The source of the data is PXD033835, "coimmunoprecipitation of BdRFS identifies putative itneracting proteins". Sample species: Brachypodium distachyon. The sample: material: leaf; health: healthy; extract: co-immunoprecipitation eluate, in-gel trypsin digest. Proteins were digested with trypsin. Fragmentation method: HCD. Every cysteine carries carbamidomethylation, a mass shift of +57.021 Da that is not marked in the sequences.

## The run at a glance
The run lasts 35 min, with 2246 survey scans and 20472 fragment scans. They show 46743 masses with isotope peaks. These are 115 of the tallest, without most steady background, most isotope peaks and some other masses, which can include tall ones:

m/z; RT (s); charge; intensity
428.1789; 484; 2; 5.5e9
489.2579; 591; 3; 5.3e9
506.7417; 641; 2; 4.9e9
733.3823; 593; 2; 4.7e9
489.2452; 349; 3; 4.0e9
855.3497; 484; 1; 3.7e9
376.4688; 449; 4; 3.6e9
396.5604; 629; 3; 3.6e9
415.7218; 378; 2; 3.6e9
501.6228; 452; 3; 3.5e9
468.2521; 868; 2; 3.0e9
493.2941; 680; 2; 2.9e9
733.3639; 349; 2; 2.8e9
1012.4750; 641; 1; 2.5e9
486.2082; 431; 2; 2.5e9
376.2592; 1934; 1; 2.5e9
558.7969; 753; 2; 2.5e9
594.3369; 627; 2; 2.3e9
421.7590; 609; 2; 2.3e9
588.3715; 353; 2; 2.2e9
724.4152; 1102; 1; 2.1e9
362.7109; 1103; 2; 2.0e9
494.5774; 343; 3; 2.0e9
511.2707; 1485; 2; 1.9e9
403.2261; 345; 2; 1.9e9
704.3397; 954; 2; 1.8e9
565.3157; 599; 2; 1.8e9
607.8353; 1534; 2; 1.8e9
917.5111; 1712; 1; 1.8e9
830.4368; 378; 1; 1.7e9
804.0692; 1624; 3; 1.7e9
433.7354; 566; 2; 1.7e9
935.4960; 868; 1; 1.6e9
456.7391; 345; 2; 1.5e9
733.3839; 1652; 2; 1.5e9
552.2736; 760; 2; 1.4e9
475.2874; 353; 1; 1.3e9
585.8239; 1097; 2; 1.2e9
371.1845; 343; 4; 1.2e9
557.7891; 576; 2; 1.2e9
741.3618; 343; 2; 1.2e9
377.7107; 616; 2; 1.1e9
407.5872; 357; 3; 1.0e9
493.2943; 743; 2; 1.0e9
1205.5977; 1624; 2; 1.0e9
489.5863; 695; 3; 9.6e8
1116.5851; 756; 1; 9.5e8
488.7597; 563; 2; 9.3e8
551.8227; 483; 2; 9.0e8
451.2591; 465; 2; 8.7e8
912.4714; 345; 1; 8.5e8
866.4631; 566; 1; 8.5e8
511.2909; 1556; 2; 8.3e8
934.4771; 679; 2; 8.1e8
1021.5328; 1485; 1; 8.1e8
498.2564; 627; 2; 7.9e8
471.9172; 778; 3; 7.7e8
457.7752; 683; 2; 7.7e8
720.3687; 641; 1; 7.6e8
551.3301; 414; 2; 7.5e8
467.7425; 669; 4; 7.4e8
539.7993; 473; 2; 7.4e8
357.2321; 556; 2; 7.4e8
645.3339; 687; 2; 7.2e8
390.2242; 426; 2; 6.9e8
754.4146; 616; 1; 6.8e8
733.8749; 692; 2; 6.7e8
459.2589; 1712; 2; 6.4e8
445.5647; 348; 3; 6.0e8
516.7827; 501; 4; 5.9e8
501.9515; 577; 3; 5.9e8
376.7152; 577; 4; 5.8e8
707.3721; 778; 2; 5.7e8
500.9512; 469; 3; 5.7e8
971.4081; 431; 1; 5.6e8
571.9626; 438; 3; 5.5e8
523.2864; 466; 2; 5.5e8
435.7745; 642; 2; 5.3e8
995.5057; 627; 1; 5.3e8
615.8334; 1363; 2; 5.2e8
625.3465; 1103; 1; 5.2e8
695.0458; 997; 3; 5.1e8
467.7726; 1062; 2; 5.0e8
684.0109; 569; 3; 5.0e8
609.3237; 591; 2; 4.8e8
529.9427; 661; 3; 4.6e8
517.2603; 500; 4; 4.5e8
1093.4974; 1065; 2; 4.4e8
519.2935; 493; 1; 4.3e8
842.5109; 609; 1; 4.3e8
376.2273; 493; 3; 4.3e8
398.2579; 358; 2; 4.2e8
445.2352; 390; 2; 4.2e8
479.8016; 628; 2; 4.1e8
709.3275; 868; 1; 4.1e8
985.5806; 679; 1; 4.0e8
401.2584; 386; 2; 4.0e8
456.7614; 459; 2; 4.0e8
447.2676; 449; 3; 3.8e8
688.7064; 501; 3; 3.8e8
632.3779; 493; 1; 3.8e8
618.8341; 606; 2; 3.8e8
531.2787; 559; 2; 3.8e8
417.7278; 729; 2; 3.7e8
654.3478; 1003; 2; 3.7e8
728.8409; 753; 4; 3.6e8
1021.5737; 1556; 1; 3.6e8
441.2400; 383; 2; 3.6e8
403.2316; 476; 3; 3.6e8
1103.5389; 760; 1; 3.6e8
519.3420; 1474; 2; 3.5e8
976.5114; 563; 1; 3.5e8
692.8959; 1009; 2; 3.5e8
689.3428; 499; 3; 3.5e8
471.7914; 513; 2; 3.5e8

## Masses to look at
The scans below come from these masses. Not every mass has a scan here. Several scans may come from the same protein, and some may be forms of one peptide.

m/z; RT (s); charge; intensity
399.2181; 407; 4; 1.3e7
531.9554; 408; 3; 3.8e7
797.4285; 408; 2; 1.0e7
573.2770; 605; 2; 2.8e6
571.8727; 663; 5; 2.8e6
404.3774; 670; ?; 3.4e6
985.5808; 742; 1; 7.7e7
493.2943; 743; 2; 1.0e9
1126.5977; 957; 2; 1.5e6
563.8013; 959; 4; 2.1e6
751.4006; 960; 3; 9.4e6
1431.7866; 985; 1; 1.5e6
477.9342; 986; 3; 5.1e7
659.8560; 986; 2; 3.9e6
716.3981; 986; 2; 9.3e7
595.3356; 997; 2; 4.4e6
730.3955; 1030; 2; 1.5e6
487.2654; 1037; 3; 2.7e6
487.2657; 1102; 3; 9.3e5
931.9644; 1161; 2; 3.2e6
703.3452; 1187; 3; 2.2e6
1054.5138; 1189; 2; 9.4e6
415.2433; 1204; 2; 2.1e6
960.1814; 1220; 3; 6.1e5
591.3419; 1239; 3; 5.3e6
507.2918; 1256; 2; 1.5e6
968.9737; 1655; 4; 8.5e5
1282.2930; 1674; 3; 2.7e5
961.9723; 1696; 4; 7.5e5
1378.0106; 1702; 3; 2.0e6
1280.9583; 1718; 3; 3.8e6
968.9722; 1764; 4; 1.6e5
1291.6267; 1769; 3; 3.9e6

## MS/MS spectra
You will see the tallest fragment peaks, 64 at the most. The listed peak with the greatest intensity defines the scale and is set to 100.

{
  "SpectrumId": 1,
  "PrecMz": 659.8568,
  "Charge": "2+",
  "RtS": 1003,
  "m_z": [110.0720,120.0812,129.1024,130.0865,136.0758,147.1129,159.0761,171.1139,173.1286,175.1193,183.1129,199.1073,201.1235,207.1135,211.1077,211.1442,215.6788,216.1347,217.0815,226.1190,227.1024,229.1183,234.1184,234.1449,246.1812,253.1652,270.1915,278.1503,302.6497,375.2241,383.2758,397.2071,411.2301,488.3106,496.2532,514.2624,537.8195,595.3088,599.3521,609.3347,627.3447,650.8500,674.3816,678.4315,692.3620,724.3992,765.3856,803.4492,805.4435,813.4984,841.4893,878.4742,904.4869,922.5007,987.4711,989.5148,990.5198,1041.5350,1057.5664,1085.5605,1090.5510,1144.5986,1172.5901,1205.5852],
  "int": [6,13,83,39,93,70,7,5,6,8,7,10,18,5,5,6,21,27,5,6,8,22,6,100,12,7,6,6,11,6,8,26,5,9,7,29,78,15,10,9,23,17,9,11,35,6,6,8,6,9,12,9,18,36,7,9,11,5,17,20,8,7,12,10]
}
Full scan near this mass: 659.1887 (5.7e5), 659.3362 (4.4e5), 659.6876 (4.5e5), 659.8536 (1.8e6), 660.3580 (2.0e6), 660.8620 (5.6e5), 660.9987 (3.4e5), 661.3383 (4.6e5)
Peak annotations: 147.1129: y1, 234.1449: y2, 397.2071: y3, 595.3088: y5, 692.3620: y6, 805.4435: y7, 537.8195: y9 2+, 514.2624: b4, 627.3447: b5, 724.3992: b6, 411.2301: b7 2+, 922.5007: b8, 1085.5605: b9, 1172.5901: b10, 129.1024: y1-H2O, 130.0865: y1-NH3, 216.1347: y2-H2O, 496.2532: b4-H2O, 609.3347: b5-H2O, 803.4492: b7-H2O, 904.4869: b8-H2O, 217.0815: a2, 599.3521: a5, 1057.5664: a9, 1144.5986: a10, 650.8500: parent-H2O 2+, 171.1139: PT-CO internal, 199.1073: PT internal, 201.1235: DL-CO internal, 211.1442: IP internal, 229.1183: DL internal, 270.1915: LR internal, 383.2758: LRI internal, 136.0758: imm Y
Proposed sequence: EDLRIPPTYSK (0.99)
Protein: Ribulose bisphosphate carboxylase large chain (rbcL, B3TN59)

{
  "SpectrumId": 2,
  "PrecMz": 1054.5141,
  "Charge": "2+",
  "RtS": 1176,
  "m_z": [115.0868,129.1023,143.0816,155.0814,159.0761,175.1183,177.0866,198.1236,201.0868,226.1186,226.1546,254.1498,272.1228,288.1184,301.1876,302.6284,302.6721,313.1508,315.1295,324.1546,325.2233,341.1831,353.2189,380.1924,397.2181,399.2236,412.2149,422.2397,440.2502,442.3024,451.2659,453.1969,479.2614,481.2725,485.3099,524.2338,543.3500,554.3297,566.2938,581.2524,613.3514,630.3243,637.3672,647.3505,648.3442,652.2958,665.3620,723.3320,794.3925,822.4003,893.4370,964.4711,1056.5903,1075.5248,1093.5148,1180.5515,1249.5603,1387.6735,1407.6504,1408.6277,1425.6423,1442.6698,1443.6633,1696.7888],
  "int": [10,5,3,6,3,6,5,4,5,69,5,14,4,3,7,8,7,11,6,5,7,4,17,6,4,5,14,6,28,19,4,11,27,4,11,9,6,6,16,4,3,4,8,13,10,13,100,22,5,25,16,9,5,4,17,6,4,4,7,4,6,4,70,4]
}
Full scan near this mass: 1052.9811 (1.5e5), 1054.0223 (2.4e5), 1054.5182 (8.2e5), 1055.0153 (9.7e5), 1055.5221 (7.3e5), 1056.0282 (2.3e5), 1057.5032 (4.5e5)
Peak annotations: 177.0866: y2, 1249.5603: y14, 1443.6633: y16, 1696.7888: y19, 412.2149: b4, 566.2938: b6, 665.3620: b7, 1387.6735: b15, 159.0761: y2-H2O, 1425.6423: y16-H2O, 647.3505: b7-H2O, 648.3442: b7-NH3, 637.3672: a7, 254.1498: PGV internal, 272.1228: AAE internal, 288.1184: AES internal, 313.1508: SPQ internal, 324.1546: PPE internal, 380.1924: PQPG internal, 453.1969: PPEE internal, 479.2614: PQPGV internal, 524.2338: PPEEA internal, 581.2524: PPEEAG internal
Proposed sequence: VSPQPGVPPEEAGAAVAAESSTG (0.90)
Protein: Ribulose bisphosphate carboxylase large chain (rbcL, B3TN59)

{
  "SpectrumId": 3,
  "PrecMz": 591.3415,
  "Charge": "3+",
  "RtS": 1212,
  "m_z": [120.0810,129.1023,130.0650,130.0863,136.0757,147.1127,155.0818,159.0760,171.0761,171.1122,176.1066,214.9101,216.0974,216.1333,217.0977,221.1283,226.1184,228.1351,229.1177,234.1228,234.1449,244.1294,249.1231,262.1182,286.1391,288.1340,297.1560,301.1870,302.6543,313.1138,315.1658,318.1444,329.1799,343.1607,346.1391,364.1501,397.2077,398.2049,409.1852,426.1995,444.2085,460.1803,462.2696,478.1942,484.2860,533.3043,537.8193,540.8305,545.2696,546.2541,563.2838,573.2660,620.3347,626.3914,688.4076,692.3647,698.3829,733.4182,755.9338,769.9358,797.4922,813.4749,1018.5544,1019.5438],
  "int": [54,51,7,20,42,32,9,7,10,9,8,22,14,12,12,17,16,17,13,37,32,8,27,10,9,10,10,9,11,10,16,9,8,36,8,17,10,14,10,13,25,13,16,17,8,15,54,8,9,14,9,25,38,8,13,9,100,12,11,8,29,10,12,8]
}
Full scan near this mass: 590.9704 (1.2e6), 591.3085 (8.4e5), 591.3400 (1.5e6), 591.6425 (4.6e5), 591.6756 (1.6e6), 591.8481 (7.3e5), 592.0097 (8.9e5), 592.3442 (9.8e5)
Compared with scan 1, this peptide measures about 453.30 Da heavier. Shared peaks include that scan's y1, y2, y3, y6 and y9 2+.
Peak annotations: 147.1127: y1, 234.1449: y2, 397.2077: y3, 692.3647: y6, 537.8193: y9 2+, 698.3829: b6, 484.2860: b8 2+, 540.8305: b9 2+, 688.4076: b12 2+, 769.9358: b13 2+, 129.1023: y1-H2O, 130.0863: y1-NH3, 216.1333: y2-H2O, 546.2541: PPTYS internal, 136.0757: imm Y
Proposed sequence: ALRLEDLRIPPTYSK (0.90)
Protein: Ribulose bisphosphate carboxylase large chain (rbcL, B3TN59)
Apparently also in the isolation window: NFFSEKGEVLSATVSR/3 at m/z 590.97, with 262.1182: b2, 409.1852: b3, 462.2696: y4, 533.3043: y5, 620.3347: y6, 733.4182: y7, 1018.5544: y10

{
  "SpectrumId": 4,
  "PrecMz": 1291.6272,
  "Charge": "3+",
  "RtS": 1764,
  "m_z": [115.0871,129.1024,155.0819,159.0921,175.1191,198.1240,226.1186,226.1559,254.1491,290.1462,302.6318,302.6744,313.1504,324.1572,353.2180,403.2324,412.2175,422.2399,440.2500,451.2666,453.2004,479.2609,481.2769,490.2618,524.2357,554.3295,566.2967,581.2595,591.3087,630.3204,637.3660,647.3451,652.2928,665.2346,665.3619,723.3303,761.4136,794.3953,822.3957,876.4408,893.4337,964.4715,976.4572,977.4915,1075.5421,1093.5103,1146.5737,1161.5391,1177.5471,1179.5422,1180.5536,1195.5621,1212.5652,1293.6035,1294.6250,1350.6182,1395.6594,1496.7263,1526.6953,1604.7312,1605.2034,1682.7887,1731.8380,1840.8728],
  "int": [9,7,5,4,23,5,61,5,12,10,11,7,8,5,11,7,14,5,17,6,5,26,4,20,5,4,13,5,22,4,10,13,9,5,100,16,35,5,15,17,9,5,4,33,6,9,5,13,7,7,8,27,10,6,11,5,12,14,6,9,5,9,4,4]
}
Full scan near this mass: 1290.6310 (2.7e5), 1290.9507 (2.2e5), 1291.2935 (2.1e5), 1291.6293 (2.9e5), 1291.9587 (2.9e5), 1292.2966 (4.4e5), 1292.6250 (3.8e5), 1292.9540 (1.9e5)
Peak annotations: 175.1191: y1, 290.1462: y2, 403.2324: y3, 490.2618: y4, 591.3087: y5, 761.4136: y7, 876.4408: y8, 977.4915: y9, 1195.5621: y10, 1294.6250: y11, 1395.6594: y12, 1496.7263: y13, 1682.7887: y14, 1840.8728: y16, 1604.7312: y31 2+, 412.2175: b4, 566.2967: b6, 665.3619: b7, 1177.5471: y10-H2O, 647.3451: b7-H2O, 637.3660: a7, 155.0819: PG internal, 198.1240: PQ-CO internal, 226.1186: PQ internal, 254.1491: PGV internal, 313.1504: SPQ internal, 324.1572: PPE internal, 453.2004: PPEE internal, 479.2609: PQPGV internal, 524.2357: PPEEA internal, 581.2595: PPEEAG internal, 159.0921: imm W
Proposed sequence: VSPQPGVPPEEAGAAVAAESSTGTWTTVW(+31.99)TDGLTSLDR (0.40); alternatively another sequence or form (0.60)
Protein: Ribulose bisphosphate carboxylase large chain (rbcL, B3TN59), if the peptide is right

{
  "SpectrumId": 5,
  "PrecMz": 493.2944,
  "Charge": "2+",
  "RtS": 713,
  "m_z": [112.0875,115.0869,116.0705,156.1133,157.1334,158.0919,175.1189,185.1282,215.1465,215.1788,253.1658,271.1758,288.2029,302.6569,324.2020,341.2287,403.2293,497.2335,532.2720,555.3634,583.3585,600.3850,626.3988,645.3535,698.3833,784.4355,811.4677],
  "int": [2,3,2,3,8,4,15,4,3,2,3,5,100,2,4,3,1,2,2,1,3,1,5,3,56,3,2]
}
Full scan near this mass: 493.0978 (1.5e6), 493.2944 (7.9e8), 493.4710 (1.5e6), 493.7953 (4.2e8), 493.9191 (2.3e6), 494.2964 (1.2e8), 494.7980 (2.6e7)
Peak annotations: 175.1189: y1, 288.2029: y2, 403.2293: y3, 532.2720: y4, 645.3535: y5, 185.1282: b2, 341.2287: b3, 583.3585: b5, 698.3833: b6, 811.4677: b7, 158.0919: y1-NH3, 271.1758: y2-NH3, 784.4355: y6-NH3, 324.2020: b3-NH3, 157.1334: a2, 555.3634: a5, 112.0875: imm R-NH3
Proposed sequence: ALRLEDLR (0.99)
Protein: Ribulose bisphosphate carboxylase large chain (rbcL, B3TN59)

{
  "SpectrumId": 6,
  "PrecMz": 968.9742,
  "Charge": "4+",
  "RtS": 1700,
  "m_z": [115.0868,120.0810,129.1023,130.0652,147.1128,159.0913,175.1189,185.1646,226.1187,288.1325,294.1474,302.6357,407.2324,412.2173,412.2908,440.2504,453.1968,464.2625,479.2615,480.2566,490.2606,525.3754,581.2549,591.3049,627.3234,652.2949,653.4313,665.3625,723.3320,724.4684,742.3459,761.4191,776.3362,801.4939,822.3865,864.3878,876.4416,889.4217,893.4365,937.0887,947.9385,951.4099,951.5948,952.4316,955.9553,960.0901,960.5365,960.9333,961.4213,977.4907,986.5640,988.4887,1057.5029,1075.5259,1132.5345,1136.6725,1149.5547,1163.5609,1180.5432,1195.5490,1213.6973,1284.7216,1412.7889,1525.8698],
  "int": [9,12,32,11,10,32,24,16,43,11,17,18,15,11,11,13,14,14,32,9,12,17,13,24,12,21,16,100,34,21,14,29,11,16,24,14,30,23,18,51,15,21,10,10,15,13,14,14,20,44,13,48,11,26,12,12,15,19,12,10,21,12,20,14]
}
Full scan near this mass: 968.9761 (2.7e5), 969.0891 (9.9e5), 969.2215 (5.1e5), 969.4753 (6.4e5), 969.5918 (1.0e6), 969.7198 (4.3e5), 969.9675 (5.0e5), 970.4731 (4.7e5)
Peak annotations: 175.1189: y1, 490.2606: y4, 591.3049: y5, 761.4191: y7, 876.4416: y8, 977.4907: y9, 1163.5609: y10, 412.2173: b4, 665.3625: b7, 453.1968: PPEE internal, 479.2615: PQPGV internal, 581.2549: PPEEAG internal, 159.0913: imm W
Proposed sequence: VSPQPGVPPEEAGAAVAAESSTGTW(+31.99)TTVWTDGLTSLDR (0.20); alternatively VSPQPGVPPEEAGAAVAAESSTGTWTTVW(+31.99)TDGLTSLDR (0.10); alternatively another sequence or form (0.70)
The doubt is over which residue is modified.
Protein: Ribulose bisphosphate carboxylase large chain (rbcL, B3TN59), if the peptide is right

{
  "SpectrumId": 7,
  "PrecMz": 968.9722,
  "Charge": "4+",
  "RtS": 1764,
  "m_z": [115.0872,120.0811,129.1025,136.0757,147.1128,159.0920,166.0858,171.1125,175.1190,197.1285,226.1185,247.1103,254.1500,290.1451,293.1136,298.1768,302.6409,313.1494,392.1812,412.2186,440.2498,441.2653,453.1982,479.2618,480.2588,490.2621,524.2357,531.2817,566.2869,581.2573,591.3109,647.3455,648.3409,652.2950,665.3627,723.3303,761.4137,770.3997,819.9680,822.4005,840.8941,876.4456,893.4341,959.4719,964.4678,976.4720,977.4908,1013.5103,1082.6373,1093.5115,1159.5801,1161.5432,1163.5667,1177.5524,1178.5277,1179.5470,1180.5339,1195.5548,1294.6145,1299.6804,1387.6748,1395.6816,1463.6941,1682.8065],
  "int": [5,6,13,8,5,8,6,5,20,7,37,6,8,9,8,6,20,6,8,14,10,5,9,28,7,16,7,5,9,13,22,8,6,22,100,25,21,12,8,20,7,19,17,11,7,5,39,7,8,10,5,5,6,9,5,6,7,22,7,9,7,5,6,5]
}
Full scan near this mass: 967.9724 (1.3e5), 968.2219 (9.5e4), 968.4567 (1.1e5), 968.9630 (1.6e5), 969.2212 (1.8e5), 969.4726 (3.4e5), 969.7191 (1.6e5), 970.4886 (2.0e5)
Peak annotations: 175.1190: y1, 290.1451: y2, 490.2621: y4, 591.3109: y5, 761.4137: y7, 876.4456: y8, 977.4908: y9, 1195.5548: y10, 1294.6145: y11, 1395.6816: y12, 1682.8065: y14, 412.2186: b4, 566.2869: b6, 665.3627: b7, 1387.6748: b15, 959.4719: y9-H2O, 1177.5524: y10-H2O, 1178.5277: y10-NH3, 647.3455: b7-H2O, 648.3409: b7-NH3, 964.4678: parent-H2O 4+, 171.1125: AV internal, 197.1285: VP internal, 226.1185: PQ internal, 254.1500: PGV internal, 313.1494: SPQ internal, 453.1982: PPEE internal, 479.2618: PQPGV internal, 524.2357: PPEEA internal, 581.2573: PPEEAG internal, 159.0920: imm W
Proposed sequence: VSPQPGVPPEEAGAAVAAESSTGTWTTVW(+31.99)TDGLTSLDR (0.40); alternatively another sequence or form (0.60)
Protein: Ribulose bisphosphate carboxylase large chain (rbcL, B3TN59), if the peptide is right

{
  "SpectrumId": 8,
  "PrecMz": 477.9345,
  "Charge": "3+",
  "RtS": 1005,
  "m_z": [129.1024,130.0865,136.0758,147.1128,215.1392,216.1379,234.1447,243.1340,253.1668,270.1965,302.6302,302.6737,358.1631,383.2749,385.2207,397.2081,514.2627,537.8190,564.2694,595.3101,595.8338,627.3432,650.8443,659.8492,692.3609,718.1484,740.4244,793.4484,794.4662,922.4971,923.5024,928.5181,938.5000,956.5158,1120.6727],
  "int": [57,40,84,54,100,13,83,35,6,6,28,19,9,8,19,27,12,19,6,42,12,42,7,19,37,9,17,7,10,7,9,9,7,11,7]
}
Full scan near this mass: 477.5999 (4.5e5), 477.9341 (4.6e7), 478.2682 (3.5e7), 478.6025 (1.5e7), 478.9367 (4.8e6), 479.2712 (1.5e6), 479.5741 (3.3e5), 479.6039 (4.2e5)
Relative to scan 1, the neutral mass is about 113.08 Da heavier. The two peak together, so the shorter may have broken off the longer in the ion source. Shared peaks include scan 1's y1, y2, y3, y5, y6 and y9 2+. Shifted by that mass: scan 1's b4 to 627.3432 (b5 here), b5 to 740.4244 (b6 here).
Peak annotations: 147.1128: y1, 234.1447: y2, 397.2081: y3, 595.3101: y5, 692.3609: y6, 537.8190: y9 2+, 659.8492: y11 2+, 243.1340: b2, 358.1631: b3, 627.3432: b5, 740.4244: b6, 129.1024: y1-H2O, 130.0865: y1-NH3, 650.8443: y11-H2O 2+, 215.1392: a2, 383.2749: LRI internal, 385.2207: DLR internal, 514.2627: EDLR internal, 136.0758: imm Y
Proposed sequence: LEDLRIPPTYSK (0.99)
Protein: Ribulose bisphosphate carboxylase large chain (rbcL, B3TN59)

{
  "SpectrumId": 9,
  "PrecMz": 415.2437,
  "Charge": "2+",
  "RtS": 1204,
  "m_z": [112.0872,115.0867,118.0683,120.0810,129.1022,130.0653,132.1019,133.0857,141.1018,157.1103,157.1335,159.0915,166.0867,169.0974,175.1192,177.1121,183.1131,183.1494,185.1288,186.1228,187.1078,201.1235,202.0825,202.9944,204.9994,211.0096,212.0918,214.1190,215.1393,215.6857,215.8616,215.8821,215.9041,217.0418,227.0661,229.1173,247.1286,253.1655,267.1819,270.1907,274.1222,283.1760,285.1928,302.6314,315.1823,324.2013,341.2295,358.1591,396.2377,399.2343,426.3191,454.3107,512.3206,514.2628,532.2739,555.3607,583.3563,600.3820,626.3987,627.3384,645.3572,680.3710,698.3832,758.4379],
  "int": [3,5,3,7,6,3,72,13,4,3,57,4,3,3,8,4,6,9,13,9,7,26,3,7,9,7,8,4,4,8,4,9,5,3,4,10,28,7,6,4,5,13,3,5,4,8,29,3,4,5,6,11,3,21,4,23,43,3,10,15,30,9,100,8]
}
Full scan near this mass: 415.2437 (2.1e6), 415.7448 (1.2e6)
Against scan 5, this peptide measures about 156.10 Da lighter. Recurring here: scan 5's b2, b3, b5 and b6. Shifted by that mass: scan 5's y2 to 132.1019 (y1 here), y3 to 247.1286 (y2 here).
Peak annotations: 132.1019: y1, 247.1286: y2, 645.3572: y5, 758.4379: y6, 185.1288: b2, 341.2295: b3, 454.3107: b4, 583.3563: b5, 698.3832: b6, 229.1173: y2-H2O, 358.1591: y3-H2O, 324.2013: b3-NH3, 283.1760: b5-H2O 2+, 680.3710: b6-H2O, 157.1335: a2, 426.3191: a4, 555.3607: a5, 270.1907: LR internal, 399.2343: RLE internal, 512.3206: LRLE internal, 514.2628: RLED internal, 112.0872: imm R-NH3
Proposed sequence: ALRLEDL (0.99)
Protein: Ribulose bisphosphate carboxylase large chain (rbcL, B3TN59)

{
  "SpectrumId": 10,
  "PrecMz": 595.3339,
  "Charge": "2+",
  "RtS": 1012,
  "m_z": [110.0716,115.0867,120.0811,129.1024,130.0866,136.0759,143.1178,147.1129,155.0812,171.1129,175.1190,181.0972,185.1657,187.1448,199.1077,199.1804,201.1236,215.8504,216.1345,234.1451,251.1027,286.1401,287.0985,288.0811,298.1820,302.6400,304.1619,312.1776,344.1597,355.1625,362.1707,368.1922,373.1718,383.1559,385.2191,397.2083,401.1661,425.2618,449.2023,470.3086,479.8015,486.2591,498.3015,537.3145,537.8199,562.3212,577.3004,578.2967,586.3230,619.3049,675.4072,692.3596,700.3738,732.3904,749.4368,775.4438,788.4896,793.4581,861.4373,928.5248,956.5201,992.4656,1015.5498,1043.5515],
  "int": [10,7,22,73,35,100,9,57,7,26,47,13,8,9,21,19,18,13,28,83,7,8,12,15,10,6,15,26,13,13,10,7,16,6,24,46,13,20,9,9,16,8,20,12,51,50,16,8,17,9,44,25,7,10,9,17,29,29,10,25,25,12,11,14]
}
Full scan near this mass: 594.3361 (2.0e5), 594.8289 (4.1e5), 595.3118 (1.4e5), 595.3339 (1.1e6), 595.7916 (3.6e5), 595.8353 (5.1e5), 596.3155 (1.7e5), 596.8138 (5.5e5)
Relative to scan 1, the neutral mass is about 129.05 Da lighter. Recurring here: scan 1's y1, y2, y3, y6 and y9 2+. Moved by the same mass: scan 1's b4 to 385.2191 (b3 here), b5 to 498.3015 (b4 here), b8 to 793.4581 (b7 here), b9 to 956.5201 (b8 here), b10 to 1043.5515 (b9 here).
Peak annotations: 147.1129: y1, 234.1451: y2, 397.2083: y3, 692.3596: y6, 537.8199: y9 2+, 385.2191: b3, 498.3015: b4, 298.1820: b5 2+, 793.4581: b7, 956.5201: b8, 1043.5515: b9, 129.1024: y1-H2O, 130.0866: y1-NH3, 216.1345: y2-H2O, 577.3004: y5-H2O, 368.1922: b3-NH3, 775.4438: b7-H2O, 201.1236: a2, 470.3086: a4, 928.5248: a8, 586.3230: parent-H2O 2+, 171.1129: PT-CO internal, 181.0972: PT-H2O internal, 199.1077: PT internal, 251.1027: YS internal, 344.1597: PTY-H2O internal, 362.1707: PTY internal, 449.2023: PTYS internal, 136.0759: imm Y
Proposed sequence: DLRIPPTYSK (0.99)
Protein: Ribulose bisphosphate carboxylase large chain (rbcL, B3TN59)

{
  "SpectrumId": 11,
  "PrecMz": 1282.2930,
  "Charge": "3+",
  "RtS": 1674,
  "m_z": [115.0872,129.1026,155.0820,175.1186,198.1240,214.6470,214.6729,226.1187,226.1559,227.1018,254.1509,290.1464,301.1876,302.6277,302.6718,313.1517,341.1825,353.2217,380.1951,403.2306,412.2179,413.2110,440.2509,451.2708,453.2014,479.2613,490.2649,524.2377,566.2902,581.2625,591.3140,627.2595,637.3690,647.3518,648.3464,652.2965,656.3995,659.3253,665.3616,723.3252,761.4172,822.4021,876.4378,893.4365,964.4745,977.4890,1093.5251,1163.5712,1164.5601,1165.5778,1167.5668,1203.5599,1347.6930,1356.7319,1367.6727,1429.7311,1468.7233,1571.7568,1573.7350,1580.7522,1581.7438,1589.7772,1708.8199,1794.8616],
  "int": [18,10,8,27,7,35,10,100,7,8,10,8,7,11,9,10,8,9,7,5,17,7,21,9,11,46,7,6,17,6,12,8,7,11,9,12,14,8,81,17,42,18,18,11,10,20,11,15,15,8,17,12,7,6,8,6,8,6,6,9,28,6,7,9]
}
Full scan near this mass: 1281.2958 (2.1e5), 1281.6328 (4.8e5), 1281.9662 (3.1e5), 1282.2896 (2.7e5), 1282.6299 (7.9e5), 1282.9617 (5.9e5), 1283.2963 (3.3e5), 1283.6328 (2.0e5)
Peak annotations: 175.1186: y1, 290.1464: y2, 403.2306: y3, 490.2649: y4, 591.3140: y5, 761.4172: y7, 876.4378: y8, 977.4890: y9, 1167.5668: y10, 1367.6727: y12, 1468.7233: y13, 412.2179: b4, 566.2902: b6, 665.3616: b7, 1794.8616: y16-H2O, 1581.7438: y31-H2O 2+, 1708.8199: y34-NH3 2+, 647.3518: b7-H2O, 648.3464: b7-NH3, 637.3690: a7, 254.1509: PGV internal, 313.1517: SPQ internal, 380.1951: PQPG internal, 453.2014: PPEE internal, 479.2613: PQPGV internal, 524.2377: PPEEA internal
Proposed sequence: VSPQPGVPPEEAGAAVAAESSTGTWTTVW(+3.99)TDGLTSLDR (0.40); alternatively another sequence or form (0.60)
Protein: Ribulose bisphosphate carboxylase large chain (rbcL, B3TN59), if the peptide is right

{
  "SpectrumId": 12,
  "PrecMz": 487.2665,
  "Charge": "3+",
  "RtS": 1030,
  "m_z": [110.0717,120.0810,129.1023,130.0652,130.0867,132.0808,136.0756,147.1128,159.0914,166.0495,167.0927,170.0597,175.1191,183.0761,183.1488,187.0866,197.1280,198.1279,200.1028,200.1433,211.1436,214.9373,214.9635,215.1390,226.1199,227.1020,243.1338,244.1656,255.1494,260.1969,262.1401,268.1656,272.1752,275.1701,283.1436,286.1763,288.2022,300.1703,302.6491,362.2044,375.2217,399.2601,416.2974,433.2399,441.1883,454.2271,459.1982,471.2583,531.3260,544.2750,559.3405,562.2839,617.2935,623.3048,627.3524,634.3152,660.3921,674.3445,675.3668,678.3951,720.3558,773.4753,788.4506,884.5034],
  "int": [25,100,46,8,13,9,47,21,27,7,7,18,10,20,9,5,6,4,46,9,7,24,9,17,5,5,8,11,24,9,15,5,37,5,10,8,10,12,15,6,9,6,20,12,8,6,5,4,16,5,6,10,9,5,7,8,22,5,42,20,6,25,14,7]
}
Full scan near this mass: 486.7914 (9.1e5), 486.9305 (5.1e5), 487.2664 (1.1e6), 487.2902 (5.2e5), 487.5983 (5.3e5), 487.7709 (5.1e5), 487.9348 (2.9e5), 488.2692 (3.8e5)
Compared with scan 8, this peptide measures about 28.00 Da heavier. Shared peaks include that scan's b2, b5 and y1. Shifted by that mass: scan 8's y2 to 262.1401, y5 to 623.3048, y6 to 720.3558.
Peak annotations: 147.1128: y1, 262.1401: y2, 623.3048: y5, 720.3558: y6, 243.1338: b2, 627.3524: b5, 129.1023: y1-H2O, 130.0867: y1-NH3, 362.2044: b6-NH3 2+, 215.1390: a2, 136.0756: imm Y
Proposed sequence: LEDLRIPPTYS(+27.99)K (0.75); alternatively another sequence or form (0.25)
Protein: Ribulose bisphosphate carboxylase large chain (rbcL, B3TN59), if the peptide is right

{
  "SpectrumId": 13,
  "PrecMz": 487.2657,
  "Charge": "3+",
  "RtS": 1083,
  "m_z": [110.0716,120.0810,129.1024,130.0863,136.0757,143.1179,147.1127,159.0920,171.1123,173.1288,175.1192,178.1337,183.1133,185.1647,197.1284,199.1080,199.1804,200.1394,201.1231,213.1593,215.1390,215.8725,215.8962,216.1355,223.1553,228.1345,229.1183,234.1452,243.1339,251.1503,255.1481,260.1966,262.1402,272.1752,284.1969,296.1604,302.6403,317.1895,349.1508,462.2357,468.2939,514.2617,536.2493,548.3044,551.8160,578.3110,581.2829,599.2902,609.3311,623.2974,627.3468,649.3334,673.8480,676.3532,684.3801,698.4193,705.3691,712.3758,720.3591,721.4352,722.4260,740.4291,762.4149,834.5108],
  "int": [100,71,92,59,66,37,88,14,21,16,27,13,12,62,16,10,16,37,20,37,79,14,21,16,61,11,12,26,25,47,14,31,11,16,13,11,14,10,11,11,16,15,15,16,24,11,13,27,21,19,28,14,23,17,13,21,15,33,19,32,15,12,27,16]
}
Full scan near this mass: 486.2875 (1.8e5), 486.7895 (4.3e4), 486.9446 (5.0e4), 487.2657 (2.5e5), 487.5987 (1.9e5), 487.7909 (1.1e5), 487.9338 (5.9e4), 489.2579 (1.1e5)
Against scan 8, this peptide measures about 27.99 Da heavier. Recurring here: that scan's b2, b5, b6, y1 and y2. Moved by the same mass, divided by the ion's charge: scan 8's y5 to 623.2974, y6 to 720.3591, y9 2+ to 551.8160, y11 2+ to 673.8480.
Peak annotations: 147.1127: y1, 234.1452: y2, 199.1080: y3 2+, 623.2974: y5, 720.3591: y6, 551.8160: y9 2+, 609.3311: y10 2+, 673.8480: y11 2+, 243.1339: b2, 627.3468: b5, 740.4291: b6, 129.1024: y1-H2O, 130.0863: y1-NH3, 216.1355: y2-H2O, 722.4260: b6-H2O, 215.1390: a2, 514.2617: EDLR internal, 136.0757: imm Y
Proposed sequence: LEDLRIPPT(+27.99)YSK (0.75); alternatively LEDLRIPPTYS(+27.99)K (0.15); alternatively another sequence or form (0.10)
The doubt is over which residue is modified.
Protein: Ribulose bisphosphate carboxylase large chain (rbcL, B3TN59)

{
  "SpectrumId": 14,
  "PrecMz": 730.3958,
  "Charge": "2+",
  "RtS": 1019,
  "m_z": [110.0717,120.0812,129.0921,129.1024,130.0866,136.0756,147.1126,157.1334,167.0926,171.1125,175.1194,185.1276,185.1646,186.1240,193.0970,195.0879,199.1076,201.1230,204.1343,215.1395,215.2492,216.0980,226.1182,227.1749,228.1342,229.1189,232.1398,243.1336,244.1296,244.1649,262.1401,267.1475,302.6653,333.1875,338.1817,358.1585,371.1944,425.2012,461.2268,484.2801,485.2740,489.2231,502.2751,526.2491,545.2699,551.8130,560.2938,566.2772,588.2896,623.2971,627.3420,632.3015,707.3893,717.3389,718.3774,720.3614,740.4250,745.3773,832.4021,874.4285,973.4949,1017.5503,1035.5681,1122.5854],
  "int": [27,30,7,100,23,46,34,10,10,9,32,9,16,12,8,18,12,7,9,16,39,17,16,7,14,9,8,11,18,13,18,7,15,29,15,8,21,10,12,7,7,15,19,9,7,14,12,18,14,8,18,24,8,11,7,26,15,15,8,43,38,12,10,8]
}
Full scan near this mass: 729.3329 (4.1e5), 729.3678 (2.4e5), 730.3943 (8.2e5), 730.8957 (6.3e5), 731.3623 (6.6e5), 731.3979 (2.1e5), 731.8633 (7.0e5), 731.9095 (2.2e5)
Relative to scan 8, this peptide measures about 28.00 Da heavier. Shared peaks include scan 8's b2, b3, b5, b6 and y1. Shifted by that mass, divided by the ion's charge: scan 8's y2 to 262.1401, y3 to 425.2012, y5 to 623.2971, y6 to 720.3614, y9 2+ to 551.8130.
Peak annotations: 147.1126: y1, 262.1401: y2, 425.2012: y3, 526.2491: y4, 623.2971: y5, 720.3614: y6, 551.8130: y9 2+, 243.1336: b2, 358.1585: b3, 627.3420: b5, 740.4250: b6, 1035.5681: b9, 129.1024: y1-H2O, 130.0866: y1-NH3, 244.1296: y2-H2O, 1017.5503: b9-H2O, 215.1395: a2, 136.0756: imm Y
Proposed sequence: LEDLRIPPTYS(+27.99)K (0.90)
Protein: Ribulose bisphosphate carboxylase large chain (rbcL, B3TN59)

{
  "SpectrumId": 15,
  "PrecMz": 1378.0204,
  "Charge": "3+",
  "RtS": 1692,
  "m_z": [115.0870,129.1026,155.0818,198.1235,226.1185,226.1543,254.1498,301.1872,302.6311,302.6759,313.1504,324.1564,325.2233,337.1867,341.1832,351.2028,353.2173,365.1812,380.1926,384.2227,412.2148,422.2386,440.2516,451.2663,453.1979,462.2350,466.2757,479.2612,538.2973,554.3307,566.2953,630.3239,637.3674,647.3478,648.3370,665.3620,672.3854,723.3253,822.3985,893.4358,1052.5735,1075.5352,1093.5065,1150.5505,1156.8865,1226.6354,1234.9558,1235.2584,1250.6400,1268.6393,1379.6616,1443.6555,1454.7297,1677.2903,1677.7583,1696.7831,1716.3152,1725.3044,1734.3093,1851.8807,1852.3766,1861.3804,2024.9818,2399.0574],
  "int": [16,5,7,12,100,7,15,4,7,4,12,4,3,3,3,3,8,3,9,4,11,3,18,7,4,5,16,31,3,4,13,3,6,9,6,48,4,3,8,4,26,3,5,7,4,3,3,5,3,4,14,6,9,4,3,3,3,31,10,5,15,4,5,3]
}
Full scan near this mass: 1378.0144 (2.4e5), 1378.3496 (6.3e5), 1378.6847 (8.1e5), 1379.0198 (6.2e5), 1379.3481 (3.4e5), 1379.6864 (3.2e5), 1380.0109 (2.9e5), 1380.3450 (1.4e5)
Against scan 2, the neutral mass is about 2024.03 Da heavier. The peaks in common include scan 2's b4, b6 and b7.
Peak annotations: 466.2757: y3, 1052.5735: y9, 1268.6393: y11, 1454.7297: y12, 1734.3093: y33 2+, 412.2148: b4, 566.2953: b6, 665.3620: b7, 129.1026: y1-H2O, 1250.6400: y11-H2O, 2024.9818: y17-H2O, 1677.2903: y32-NH3 2+, 1725.3044: y33-H2O 2+, 1851.8807: y36-H2O 2+, 1852.3766: y36-NH3 2+, 647.3478: b7-H2O, 648.3370: b7-NH3, 384.2227: a4, 538.2973: a6, 637.3674: a7, 254.1498: PGV internal, 313.1504: SPQ internal, 324.1564: PPE internal, 351.2028: PGVP internal, 380.1926: PQPG internal, 453.1979: PPEE internal, 479.2612: PQPGV internal
Proposed sequence: VSPQPGVPPEEAGAAVAAESSTGTWTTVWTDGLTSLDRYK (0.60); alternatively another sequence or form (0.40)
Protein: Ribulose bisphosphate carboxylase large chain (rbcL, B3TN59), if the peptide is right

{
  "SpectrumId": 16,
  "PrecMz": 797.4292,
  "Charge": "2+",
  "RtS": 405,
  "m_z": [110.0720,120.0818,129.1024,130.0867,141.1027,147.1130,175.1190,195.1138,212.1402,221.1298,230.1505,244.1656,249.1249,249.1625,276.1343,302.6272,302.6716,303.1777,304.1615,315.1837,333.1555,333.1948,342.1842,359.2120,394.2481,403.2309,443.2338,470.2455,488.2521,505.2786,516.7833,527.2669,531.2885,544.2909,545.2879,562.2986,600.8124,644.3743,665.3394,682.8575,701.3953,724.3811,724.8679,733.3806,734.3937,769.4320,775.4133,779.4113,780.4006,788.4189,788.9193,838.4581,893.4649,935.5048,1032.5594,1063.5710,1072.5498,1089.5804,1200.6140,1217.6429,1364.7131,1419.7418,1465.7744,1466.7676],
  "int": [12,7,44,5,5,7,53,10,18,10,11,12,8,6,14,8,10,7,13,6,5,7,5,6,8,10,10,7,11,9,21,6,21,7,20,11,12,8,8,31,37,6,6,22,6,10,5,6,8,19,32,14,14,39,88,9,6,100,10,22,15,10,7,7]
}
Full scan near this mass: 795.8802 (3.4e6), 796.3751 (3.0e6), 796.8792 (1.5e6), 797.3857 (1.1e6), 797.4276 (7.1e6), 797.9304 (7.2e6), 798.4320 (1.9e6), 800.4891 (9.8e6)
Peak annotations: 175.1190: y1, 304.1615: y2, 403.2309: y3, 531.2885: y4, 644.3743: y5, 701.3953: y6, 838.4581: y7, 935.5048: y8, 1032.5594: y9, 516.7833: y9 2+, 1089.5804: y10, 1217.6429: y11, 1364.7131: y12, 682.8575: y12 2+, 733.3806: y13 2+, 230.1505: b2, 505.2786: b4, 562.2986: b5, 893.4649: b8, 1063.5710: b10, 1419.7418: b13, 1072.5498: y10-NH3, 1200.6140: y11-NH3, 600.8124: y11-NH3 2+, 724.3811: y13-H2O 2+, 724.8679: y13-NH3 2+, 212.1402: b2-H2O, 359.2120: b3-H2O, 488.2521: b4-NH3, 544.2909: b5-H2O, 788.4189: parent-H2O 2+, 788.9193: parent-NH3 2+, 195.1138: PP internal, 221.1298: TF-CO internal, 249.1249: TF internal, 276.1343: FQ internal, 333.1555: FQG internal, 110.0720: imm H, 120.0818: imm F
Proposed sequence: KTFQGPPHGIQVER (0.99)
Protein: Ribulose bisphosphate carboxylase large chain (rbcL, B3TN59)

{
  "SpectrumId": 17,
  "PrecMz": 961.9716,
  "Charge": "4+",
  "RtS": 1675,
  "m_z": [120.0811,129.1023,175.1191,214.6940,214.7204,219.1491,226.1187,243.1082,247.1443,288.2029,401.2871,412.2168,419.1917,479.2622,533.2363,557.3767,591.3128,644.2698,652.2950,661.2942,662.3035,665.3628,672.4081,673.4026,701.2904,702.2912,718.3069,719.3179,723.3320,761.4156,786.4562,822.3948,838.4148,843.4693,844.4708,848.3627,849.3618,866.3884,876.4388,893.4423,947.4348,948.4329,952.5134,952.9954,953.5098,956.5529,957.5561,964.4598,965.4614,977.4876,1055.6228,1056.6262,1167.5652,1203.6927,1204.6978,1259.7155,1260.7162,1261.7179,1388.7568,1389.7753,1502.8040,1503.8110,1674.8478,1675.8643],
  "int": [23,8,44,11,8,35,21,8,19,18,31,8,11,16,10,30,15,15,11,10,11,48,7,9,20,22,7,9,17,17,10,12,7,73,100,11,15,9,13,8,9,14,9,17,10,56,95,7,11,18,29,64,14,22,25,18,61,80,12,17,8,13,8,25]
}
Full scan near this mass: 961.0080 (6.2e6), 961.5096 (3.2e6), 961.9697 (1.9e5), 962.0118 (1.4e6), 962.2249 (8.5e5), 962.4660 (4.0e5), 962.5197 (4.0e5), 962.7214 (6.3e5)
Peak annotations: 175.1191: y1, 591.3128: y5, 761.4156: y7, 876.4388: y8, 977.4876: y9, 1167.5652: y10, 412.2168: b4, 665.3628: b7
Proposed sequence: VSPQPGVPPEEAGAAVAAESSTGTWTTVW(+3.99)TDGLTSLDR (0.40); alternatively another sequence or form (0.60)
Protein: Ribulose bisphosphate carboxylase large chain (rbcL, B3TN59), if the peptide is right

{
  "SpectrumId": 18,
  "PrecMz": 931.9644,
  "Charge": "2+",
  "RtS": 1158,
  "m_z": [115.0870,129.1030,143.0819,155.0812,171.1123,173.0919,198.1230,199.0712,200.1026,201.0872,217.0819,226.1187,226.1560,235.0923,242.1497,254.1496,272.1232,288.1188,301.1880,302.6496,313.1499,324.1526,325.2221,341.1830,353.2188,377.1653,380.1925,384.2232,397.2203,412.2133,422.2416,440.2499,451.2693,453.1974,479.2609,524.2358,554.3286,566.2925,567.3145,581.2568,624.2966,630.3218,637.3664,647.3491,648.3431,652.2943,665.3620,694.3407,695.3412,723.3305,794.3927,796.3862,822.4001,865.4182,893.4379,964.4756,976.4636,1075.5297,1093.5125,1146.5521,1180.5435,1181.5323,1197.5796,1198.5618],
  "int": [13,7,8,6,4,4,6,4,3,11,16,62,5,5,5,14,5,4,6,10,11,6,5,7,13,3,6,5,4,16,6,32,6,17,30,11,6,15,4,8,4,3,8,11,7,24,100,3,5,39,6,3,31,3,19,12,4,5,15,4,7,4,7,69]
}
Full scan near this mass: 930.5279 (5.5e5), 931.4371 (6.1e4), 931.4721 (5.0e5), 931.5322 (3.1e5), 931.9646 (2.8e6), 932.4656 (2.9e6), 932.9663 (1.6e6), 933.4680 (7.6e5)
Relative to scan 2, the neutral mass is about 245.10 Da lighter. The peaks in common include that scan's b4, b6 and b7. Shifted by that mass: scan 2's y16 to 1198.5618 (y13 here).
Peak annotations: 235.0923: y2, 377.1653: y4, 1198.5618: y13, 412.2133: b4, 566.2925: b6, 665.3620: b7, 217.0819: y2-H2O, 288.1188: y3-H2O, 1180.5435: y13-H2O, 647.3491: b7-H2O, 648.3431: b7-NH3, 384.2232: a4, 637.3664: a7, 200.1026: AGA internal, 242.1497: AAV internal, 254.1496: PGV internal, 272.1232: AAE internal, 313.1499: SPQ internal, 324.1526: PPE internal, 380.1925: PQPG internal, 453.1974: PPEE internal, 479.2609: PQPGV internal, 524.2358: PPEEA internal, 581.2568: PPEEAG internal
Proposed sequence: VSPQPGVPPEEAGAAVAAES (0.90)
Protein: Ribulose bisphosphate carboxylase large chain (rbcL, B3TN59)

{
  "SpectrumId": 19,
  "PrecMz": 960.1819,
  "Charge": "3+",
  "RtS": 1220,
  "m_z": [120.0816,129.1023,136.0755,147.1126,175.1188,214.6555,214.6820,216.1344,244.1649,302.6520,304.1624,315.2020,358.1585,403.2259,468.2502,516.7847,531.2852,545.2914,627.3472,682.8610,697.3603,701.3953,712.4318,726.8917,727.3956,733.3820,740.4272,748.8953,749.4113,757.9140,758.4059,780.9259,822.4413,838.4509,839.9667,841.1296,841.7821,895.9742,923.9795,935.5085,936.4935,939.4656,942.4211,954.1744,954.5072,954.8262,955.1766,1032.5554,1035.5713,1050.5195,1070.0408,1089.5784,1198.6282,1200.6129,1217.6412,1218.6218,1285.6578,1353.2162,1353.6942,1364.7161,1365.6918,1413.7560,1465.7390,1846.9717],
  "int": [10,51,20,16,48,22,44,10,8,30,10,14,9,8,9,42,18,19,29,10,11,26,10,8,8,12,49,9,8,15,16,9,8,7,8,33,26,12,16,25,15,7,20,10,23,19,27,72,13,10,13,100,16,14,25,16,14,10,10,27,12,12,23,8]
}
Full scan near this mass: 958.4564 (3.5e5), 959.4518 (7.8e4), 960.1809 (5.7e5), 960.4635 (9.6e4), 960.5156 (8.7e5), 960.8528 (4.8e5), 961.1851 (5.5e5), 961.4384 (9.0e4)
Compared with scan 16, this peptide measures about 1284.68 Da heavier. The peaks in common include scan 16's y8, y9, y9 2+, y10, y11, y12, y12 2+ and y13 2+. Shifted by that mass: scan 16's b5 to 1846.9717 (b16 here).
Peak annotations: 175.1188: y1, 304.1624: y2, 403.2259: y3, 531.2852: y4, 701.3953: y6, 838.4509: y7, 935.5085: y8, 468.2502: y8 2+, 1032.5554: y9, 516.7847: y9 2+, 1089.5784: y10, 545.2914: y10 2+, 1217.6412: y11, 1364.7161: y12, 682.8610: y12 2+, 1465.7390: y13, 733.3820: y13 2+, 1070.0408: y19 2+, 841.1296: y22 3+, 358.1585: b3, 627.3472: b5, 740.4272: b6, 1035.5713: b9, 1198.6282: b10, 1285.6578: b11, 1413.7560: b12, 757.9140: b13 2+, 1846.9717: b16, 923.9795: b16 2+, 1200.6129: y11-NH3, 748.8953: b13-H2O 2+, 749.4113: b13-NH3 2+, 822.4413: b14-H2O 2+, 712.4318: a6, 954.1744: parent-H2O 3+, 954.5072: parent-NH3 3+, 216.1344: SK internal, 120.0816: imm F, 136.0755: imm Y
Proposed sequence: LEDLRIPPTYSKTFQGPPHGIQVER (0.99)
Protein: Ribulose bisphosphate carboxylase large chain (rbcL, B3TN59)

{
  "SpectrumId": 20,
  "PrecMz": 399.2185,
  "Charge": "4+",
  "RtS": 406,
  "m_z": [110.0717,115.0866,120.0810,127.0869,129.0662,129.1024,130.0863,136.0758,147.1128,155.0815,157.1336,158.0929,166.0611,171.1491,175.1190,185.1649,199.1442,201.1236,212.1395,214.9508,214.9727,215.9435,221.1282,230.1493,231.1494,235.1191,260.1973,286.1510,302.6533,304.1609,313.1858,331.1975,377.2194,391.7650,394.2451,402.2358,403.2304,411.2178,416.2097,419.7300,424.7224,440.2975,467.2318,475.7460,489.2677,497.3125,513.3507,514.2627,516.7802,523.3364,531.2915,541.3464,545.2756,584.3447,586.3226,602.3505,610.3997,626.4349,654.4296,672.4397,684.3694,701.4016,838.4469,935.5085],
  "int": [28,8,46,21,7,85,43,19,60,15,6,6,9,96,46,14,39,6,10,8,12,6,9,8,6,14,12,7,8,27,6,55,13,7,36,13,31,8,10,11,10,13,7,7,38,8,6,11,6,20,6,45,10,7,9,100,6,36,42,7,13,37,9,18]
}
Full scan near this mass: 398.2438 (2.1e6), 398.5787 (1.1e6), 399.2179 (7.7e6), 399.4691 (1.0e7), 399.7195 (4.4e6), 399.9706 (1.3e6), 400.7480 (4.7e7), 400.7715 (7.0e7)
The same neutral mass as scan 16, at another charge and at about the same time. Shared peaks include scan 16's y1, y2, y3, y4, y6, y7, y8 and y9 2+.
Peak annotations: 175.1190: y1, 304.1609: y2, 403.2304: y3, 531.2915: y4, 701.4016: y6, 838.4469: y7, 419.7300: y7 2+, 935.5085: y8, 516.7802: y9 2+, 230.1493: b2, 377.2194: b3, 475.7460: b9 2+, 158.0929: y1-NH3, 286.1510: y2-H2O, 514.2627: y4-NH3, 684.3694: y6-NH3, 411.2178: y7-NH3 2+, 212.1395: b2-H2O, 545.2756: b5-NH3, 467.2318: b9-NH3 2+, 110.0717: imm H, 120.0810: imm F
Proposed sequence: KTFQGPPHGIQVER (0.99)
Protein: Ribulose bisphosphate carboxylase large chain (rbcL, B3TN59)

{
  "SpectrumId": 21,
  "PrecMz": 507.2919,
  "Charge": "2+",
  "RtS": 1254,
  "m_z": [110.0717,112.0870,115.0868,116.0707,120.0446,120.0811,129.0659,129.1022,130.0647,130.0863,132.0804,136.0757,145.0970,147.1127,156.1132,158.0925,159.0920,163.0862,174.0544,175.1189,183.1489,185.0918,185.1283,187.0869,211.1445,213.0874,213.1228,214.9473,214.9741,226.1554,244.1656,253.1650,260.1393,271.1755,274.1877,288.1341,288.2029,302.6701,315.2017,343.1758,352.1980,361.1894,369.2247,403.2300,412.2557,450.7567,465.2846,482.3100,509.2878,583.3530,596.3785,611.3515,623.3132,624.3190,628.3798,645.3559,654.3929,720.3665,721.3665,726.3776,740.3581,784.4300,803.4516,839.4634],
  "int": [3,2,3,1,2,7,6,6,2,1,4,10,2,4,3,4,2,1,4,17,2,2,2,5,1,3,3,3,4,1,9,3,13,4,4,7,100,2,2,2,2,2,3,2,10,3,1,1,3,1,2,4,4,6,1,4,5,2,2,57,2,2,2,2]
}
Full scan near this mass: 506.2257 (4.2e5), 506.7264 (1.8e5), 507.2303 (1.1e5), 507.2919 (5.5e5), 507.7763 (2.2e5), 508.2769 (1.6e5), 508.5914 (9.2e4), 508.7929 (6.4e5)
Against scan 5, this peptide measures about 28.00 Da heavier. Shared peaks include scan 5's y1, y2, y3 and y5. Moved by the same mass: scan 5's b2 to 213.1228, b3 to 369.2247, b5 to 611.3515, b6 to 726.3776, b7 to 839.4634.
Peak annotations: 175.1189: y1, 288.2029: y2, 403.2300: y3, 645.3559: y5, 213.1228: b2, 369.2247: b3, 482.3100: b4, 611.3515: b5, 726.3776: b6, 839.4634: b7, 158.0925: y1-NH3, 271.1755: y2-NH3, 784.4300: y6-NH3, 352.1980: b3-NH3, 465.2846: b4-NH3, 185.1283: a2, 583.3530: a5, 112.0870: imm R-NH3
Proposed sequence: (+27.99)-ALRLEDLR (0.85); alternatively another sequence or form (0.15)
Protein: Ribulose bisphosphate carboxylase large chain (rbcL, B3TN59)

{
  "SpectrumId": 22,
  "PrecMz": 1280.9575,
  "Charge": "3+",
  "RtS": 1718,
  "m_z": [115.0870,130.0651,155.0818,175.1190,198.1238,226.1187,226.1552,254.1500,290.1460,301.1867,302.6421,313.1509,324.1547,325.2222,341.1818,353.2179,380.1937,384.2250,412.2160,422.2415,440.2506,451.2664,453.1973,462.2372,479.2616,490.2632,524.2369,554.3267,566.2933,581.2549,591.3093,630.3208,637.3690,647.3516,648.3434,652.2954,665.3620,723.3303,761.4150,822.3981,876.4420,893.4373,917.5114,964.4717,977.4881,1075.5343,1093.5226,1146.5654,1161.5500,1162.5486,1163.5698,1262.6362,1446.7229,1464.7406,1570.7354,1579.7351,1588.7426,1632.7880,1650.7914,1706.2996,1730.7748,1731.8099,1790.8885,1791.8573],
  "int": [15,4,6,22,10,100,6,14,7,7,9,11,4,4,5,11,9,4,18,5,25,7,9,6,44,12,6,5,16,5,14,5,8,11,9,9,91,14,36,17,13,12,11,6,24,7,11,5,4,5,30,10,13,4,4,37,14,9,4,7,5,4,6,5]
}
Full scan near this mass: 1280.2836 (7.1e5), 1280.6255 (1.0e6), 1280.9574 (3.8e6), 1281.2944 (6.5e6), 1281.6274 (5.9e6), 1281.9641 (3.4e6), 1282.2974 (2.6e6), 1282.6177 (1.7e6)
Compared with scan 2, this peptide measures about 1732.84 Da heavier. Shared peaks include that scan's b4, b6 and b7.
Peak annotations: 175.1190: y1, 290.1460: y2, 490.2632: y4, 591.3093: y5, 761.4150: y7, 876.4420: y8, 977.4881: y9, 1163.5698: y10, 1262.6362: y11, 1464.7406: y13, 1588.7426: y31 2+, 412.2160: b4, 566.2933: b6, 665.3620: b7, 1446.7229: y13-H2O, 1632.7880: y14-H2O, 1791.8573: y16-NH3, 1579.7351: y31-H2O 2+, 647.3516: b7-H2O, 384.2250: a4, 637.3690: a7, 155.0818: PG internal, 198.1238: PQ-CO internal, 226.1187: PQ internal, 254.1500: PGV internal, 313.1509: SPQ internal, 324.1547: PPE internal, 380.1937: PQPG internal, 453.1973: PPEE internal, 479.2616: PQPGV internal, 524.2369: PPEEA internal, 581.2549: PPEEAG internal
Proposed sequence: VSPQPGVPPEEAGAAVAAESSTGTWTTVWTDGLTSLDR (0.90)
Protein: Ribulose bisphosphate carboxylase large chain (rbcL, B3TN59)

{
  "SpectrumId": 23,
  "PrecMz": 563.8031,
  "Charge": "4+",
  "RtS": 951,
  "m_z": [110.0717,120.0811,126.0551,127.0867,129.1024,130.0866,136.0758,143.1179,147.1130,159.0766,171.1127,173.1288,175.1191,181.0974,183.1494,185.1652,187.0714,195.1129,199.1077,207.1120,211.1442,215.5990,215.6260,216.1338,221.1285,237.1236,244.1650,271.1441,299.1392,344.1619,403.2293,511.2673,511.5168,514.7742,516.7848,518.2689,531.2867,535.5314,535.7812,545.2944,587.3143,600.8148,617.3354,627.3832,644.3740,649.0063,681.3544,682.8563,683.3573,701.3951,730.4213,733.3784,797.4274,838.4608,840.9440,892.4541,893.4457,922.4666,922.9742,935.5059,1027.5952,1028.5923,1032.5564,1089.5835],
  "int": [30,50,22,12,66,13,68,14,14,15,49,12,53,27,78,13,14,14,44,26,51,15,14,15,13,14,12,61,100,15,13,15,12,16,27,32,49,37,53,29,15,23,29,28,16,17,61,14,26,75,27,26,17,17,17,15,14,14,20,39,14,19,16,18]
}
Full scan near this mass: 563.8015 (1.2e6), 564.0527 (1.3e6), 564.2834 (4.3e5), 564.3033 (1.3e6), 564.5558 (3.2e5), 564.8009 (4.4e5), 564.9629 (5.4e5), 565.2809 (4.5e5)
Against scan 19, this peptide measures about 626.34 Da lighter. The peaks in common include scan 19's y7, y8, y9, y9 2+, y10, y10 2+, y12 2+ and y13 2+.
Peak annotations: 175.1191: y1, 403.2293: y3, 531.2867: y4, 644.3740: y5, 701.3951: y6, 838.4608: y7, 935.5059: y8, 1032.5564: y9, 516.7848: y9 2+, 1089.5835: y10, 545.2944: y10 2+, 682.8563: y12 2+, 733.3784: y13 2+, 797.4274: y14 2+, 840.9440: y15 2+, 922.4666: y16 2+, 649.0063: y17 3+, 681.3544: y18 3+, 511.2673: y18 4+, 535.5314: y19 4+, 211.1442: b2, 600.8148: y11-NH3 2+, 183.1494: a2, 143.1179: GI-CO internal, 171.1127: GI internal, 181.0974: PT-H2O internal, 195.1129: PP internal, 199.1077: PT internal, 216.1338: SK internal, 110.0717: imm H, 120.0811: imm F, 136.0758: imm Y, 511.5168: y18 4+ isotope, 535.7812: y19 4+ isotope, 922.9742: y16 2+ isotope
Proposed sequence: IPPTYSKTFQGPPHGIQVER (0.99)
Protein: Ribulose bisphosphate carboxylase large chain (rbcL, B3TN59)

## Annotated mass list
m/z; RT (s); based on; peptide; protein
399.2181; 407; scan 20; KTFQGPPHGIQVER; rbcL
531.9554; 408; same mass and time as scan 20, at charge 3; KTFQGPPHGIQVER; rbcL
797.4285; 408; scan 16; KTFQGPPHGIQVER; rbcL
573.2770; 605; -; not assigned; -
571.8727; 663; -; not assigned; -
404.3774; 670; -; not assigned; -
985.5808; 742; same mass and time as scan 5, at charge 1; ALRLEDLR; rbcL
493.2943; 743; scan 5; ALRLEDLR; rbcL
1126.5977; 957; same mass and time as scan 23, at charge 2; IPPTYSKTFQGPPHGIQVER; rbcL
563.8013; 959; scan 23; IPPTYSKTFQGPPHGIQVER; rbcL
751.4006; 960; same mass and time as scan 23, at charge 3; IPPTYSKTFQGPPHGIQVER; rbcL
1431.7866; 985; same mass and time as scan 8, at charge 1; LEDLRIPPTYSK; rbcL
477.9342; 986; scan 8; LEDLRIPPTYSK; rbcL
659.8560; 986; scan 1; EDLRIPPTYSK; rbcL
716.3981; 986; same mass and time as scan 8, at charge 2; LEDLRIPPTYSK; rbcL
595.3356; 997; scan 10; DLRIPPTYSK; rbcL
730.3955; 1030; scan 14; LEDLRIPPTYS(+27.99)K; rbcL
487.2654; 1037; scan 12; LEDLRIPPTYS(+27.99)K (uncertain); rbcL, if the peptide is right
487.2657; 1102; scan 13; LEDLRIPPT(+27.99)YSK (site uncertain); rbcL
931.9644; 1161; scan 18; VSPQPGVPPEEAGAAVAAES; rbcL
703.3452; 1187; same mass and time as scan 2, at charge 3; VSPQPGVPPEEAGAAVAAESSTG; rbcL
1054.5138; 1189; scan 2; VSPQPGVPPEEAGAAVAAESSTG; rbcL
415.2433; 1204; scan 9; ALRLEDL; rbcL
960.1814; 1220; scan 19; LEDLRIPPTYSKTFQGPPHGIQVER; rbcL
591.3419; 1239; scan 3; ALRLEDLRIPPTYSK; rbcL
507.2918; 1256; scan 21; (+27.99)-ALRLEDLR; rbcL
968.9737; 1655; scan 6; VSPQPGVPPEEAGAAVAAESSTGTW(+31.99)TTVWTDGLTSLDR (only a guess); rbcL, if the peptide is right
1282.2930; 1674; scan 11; VSPQPGVPPEEAGAAVAAESSTGTWTTVW(+3.99)TDGLTSLDR (only a guess); rbcL, if the peptide is right
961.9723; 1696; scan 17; VSPQPGVPPEEAGAAVAAESSTGTWTTVW(+3.99)TDGLTSLDR (only a guess); rbcL, if the peptide is right
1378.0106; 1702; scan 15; VSPQPGVPPEEAGAAVAAESSTGTWTTVWTDGLTSLDRYK (uncertain); rbcL, if the peptide is right
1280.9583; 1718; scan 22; VSPQPGVPPEEAGAAVAAESSTGTWTTVWTDGLTSLDR; rbcL
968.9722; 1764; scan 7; VSPQPGVPPEEAGAAVAAESSTGTWTTVW(+31.99)TDGLTSLDR (only a guess); rbcL, if the peptide is right
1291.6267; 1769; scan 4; VSPQPGVPPEEAGAAVAAESSTGTWTTVW(+31.99)TDGLTSLDR (only a guess); rbcL, if the peptide is right

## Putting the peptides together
- Scans 1, 2, 3, 5, 8, 9, 10, 13, 14, 16, 18, 19, 20, 21, 22 and 23: 12 peptides of Ribulose bisphosphate carboxylase large chain (rbcL, B3TN59). These scans cover residues 42-79 and 132-159 of its 476 residues. Scans 4, 6, 7, 11, 12, 15 and 17 may belong here too.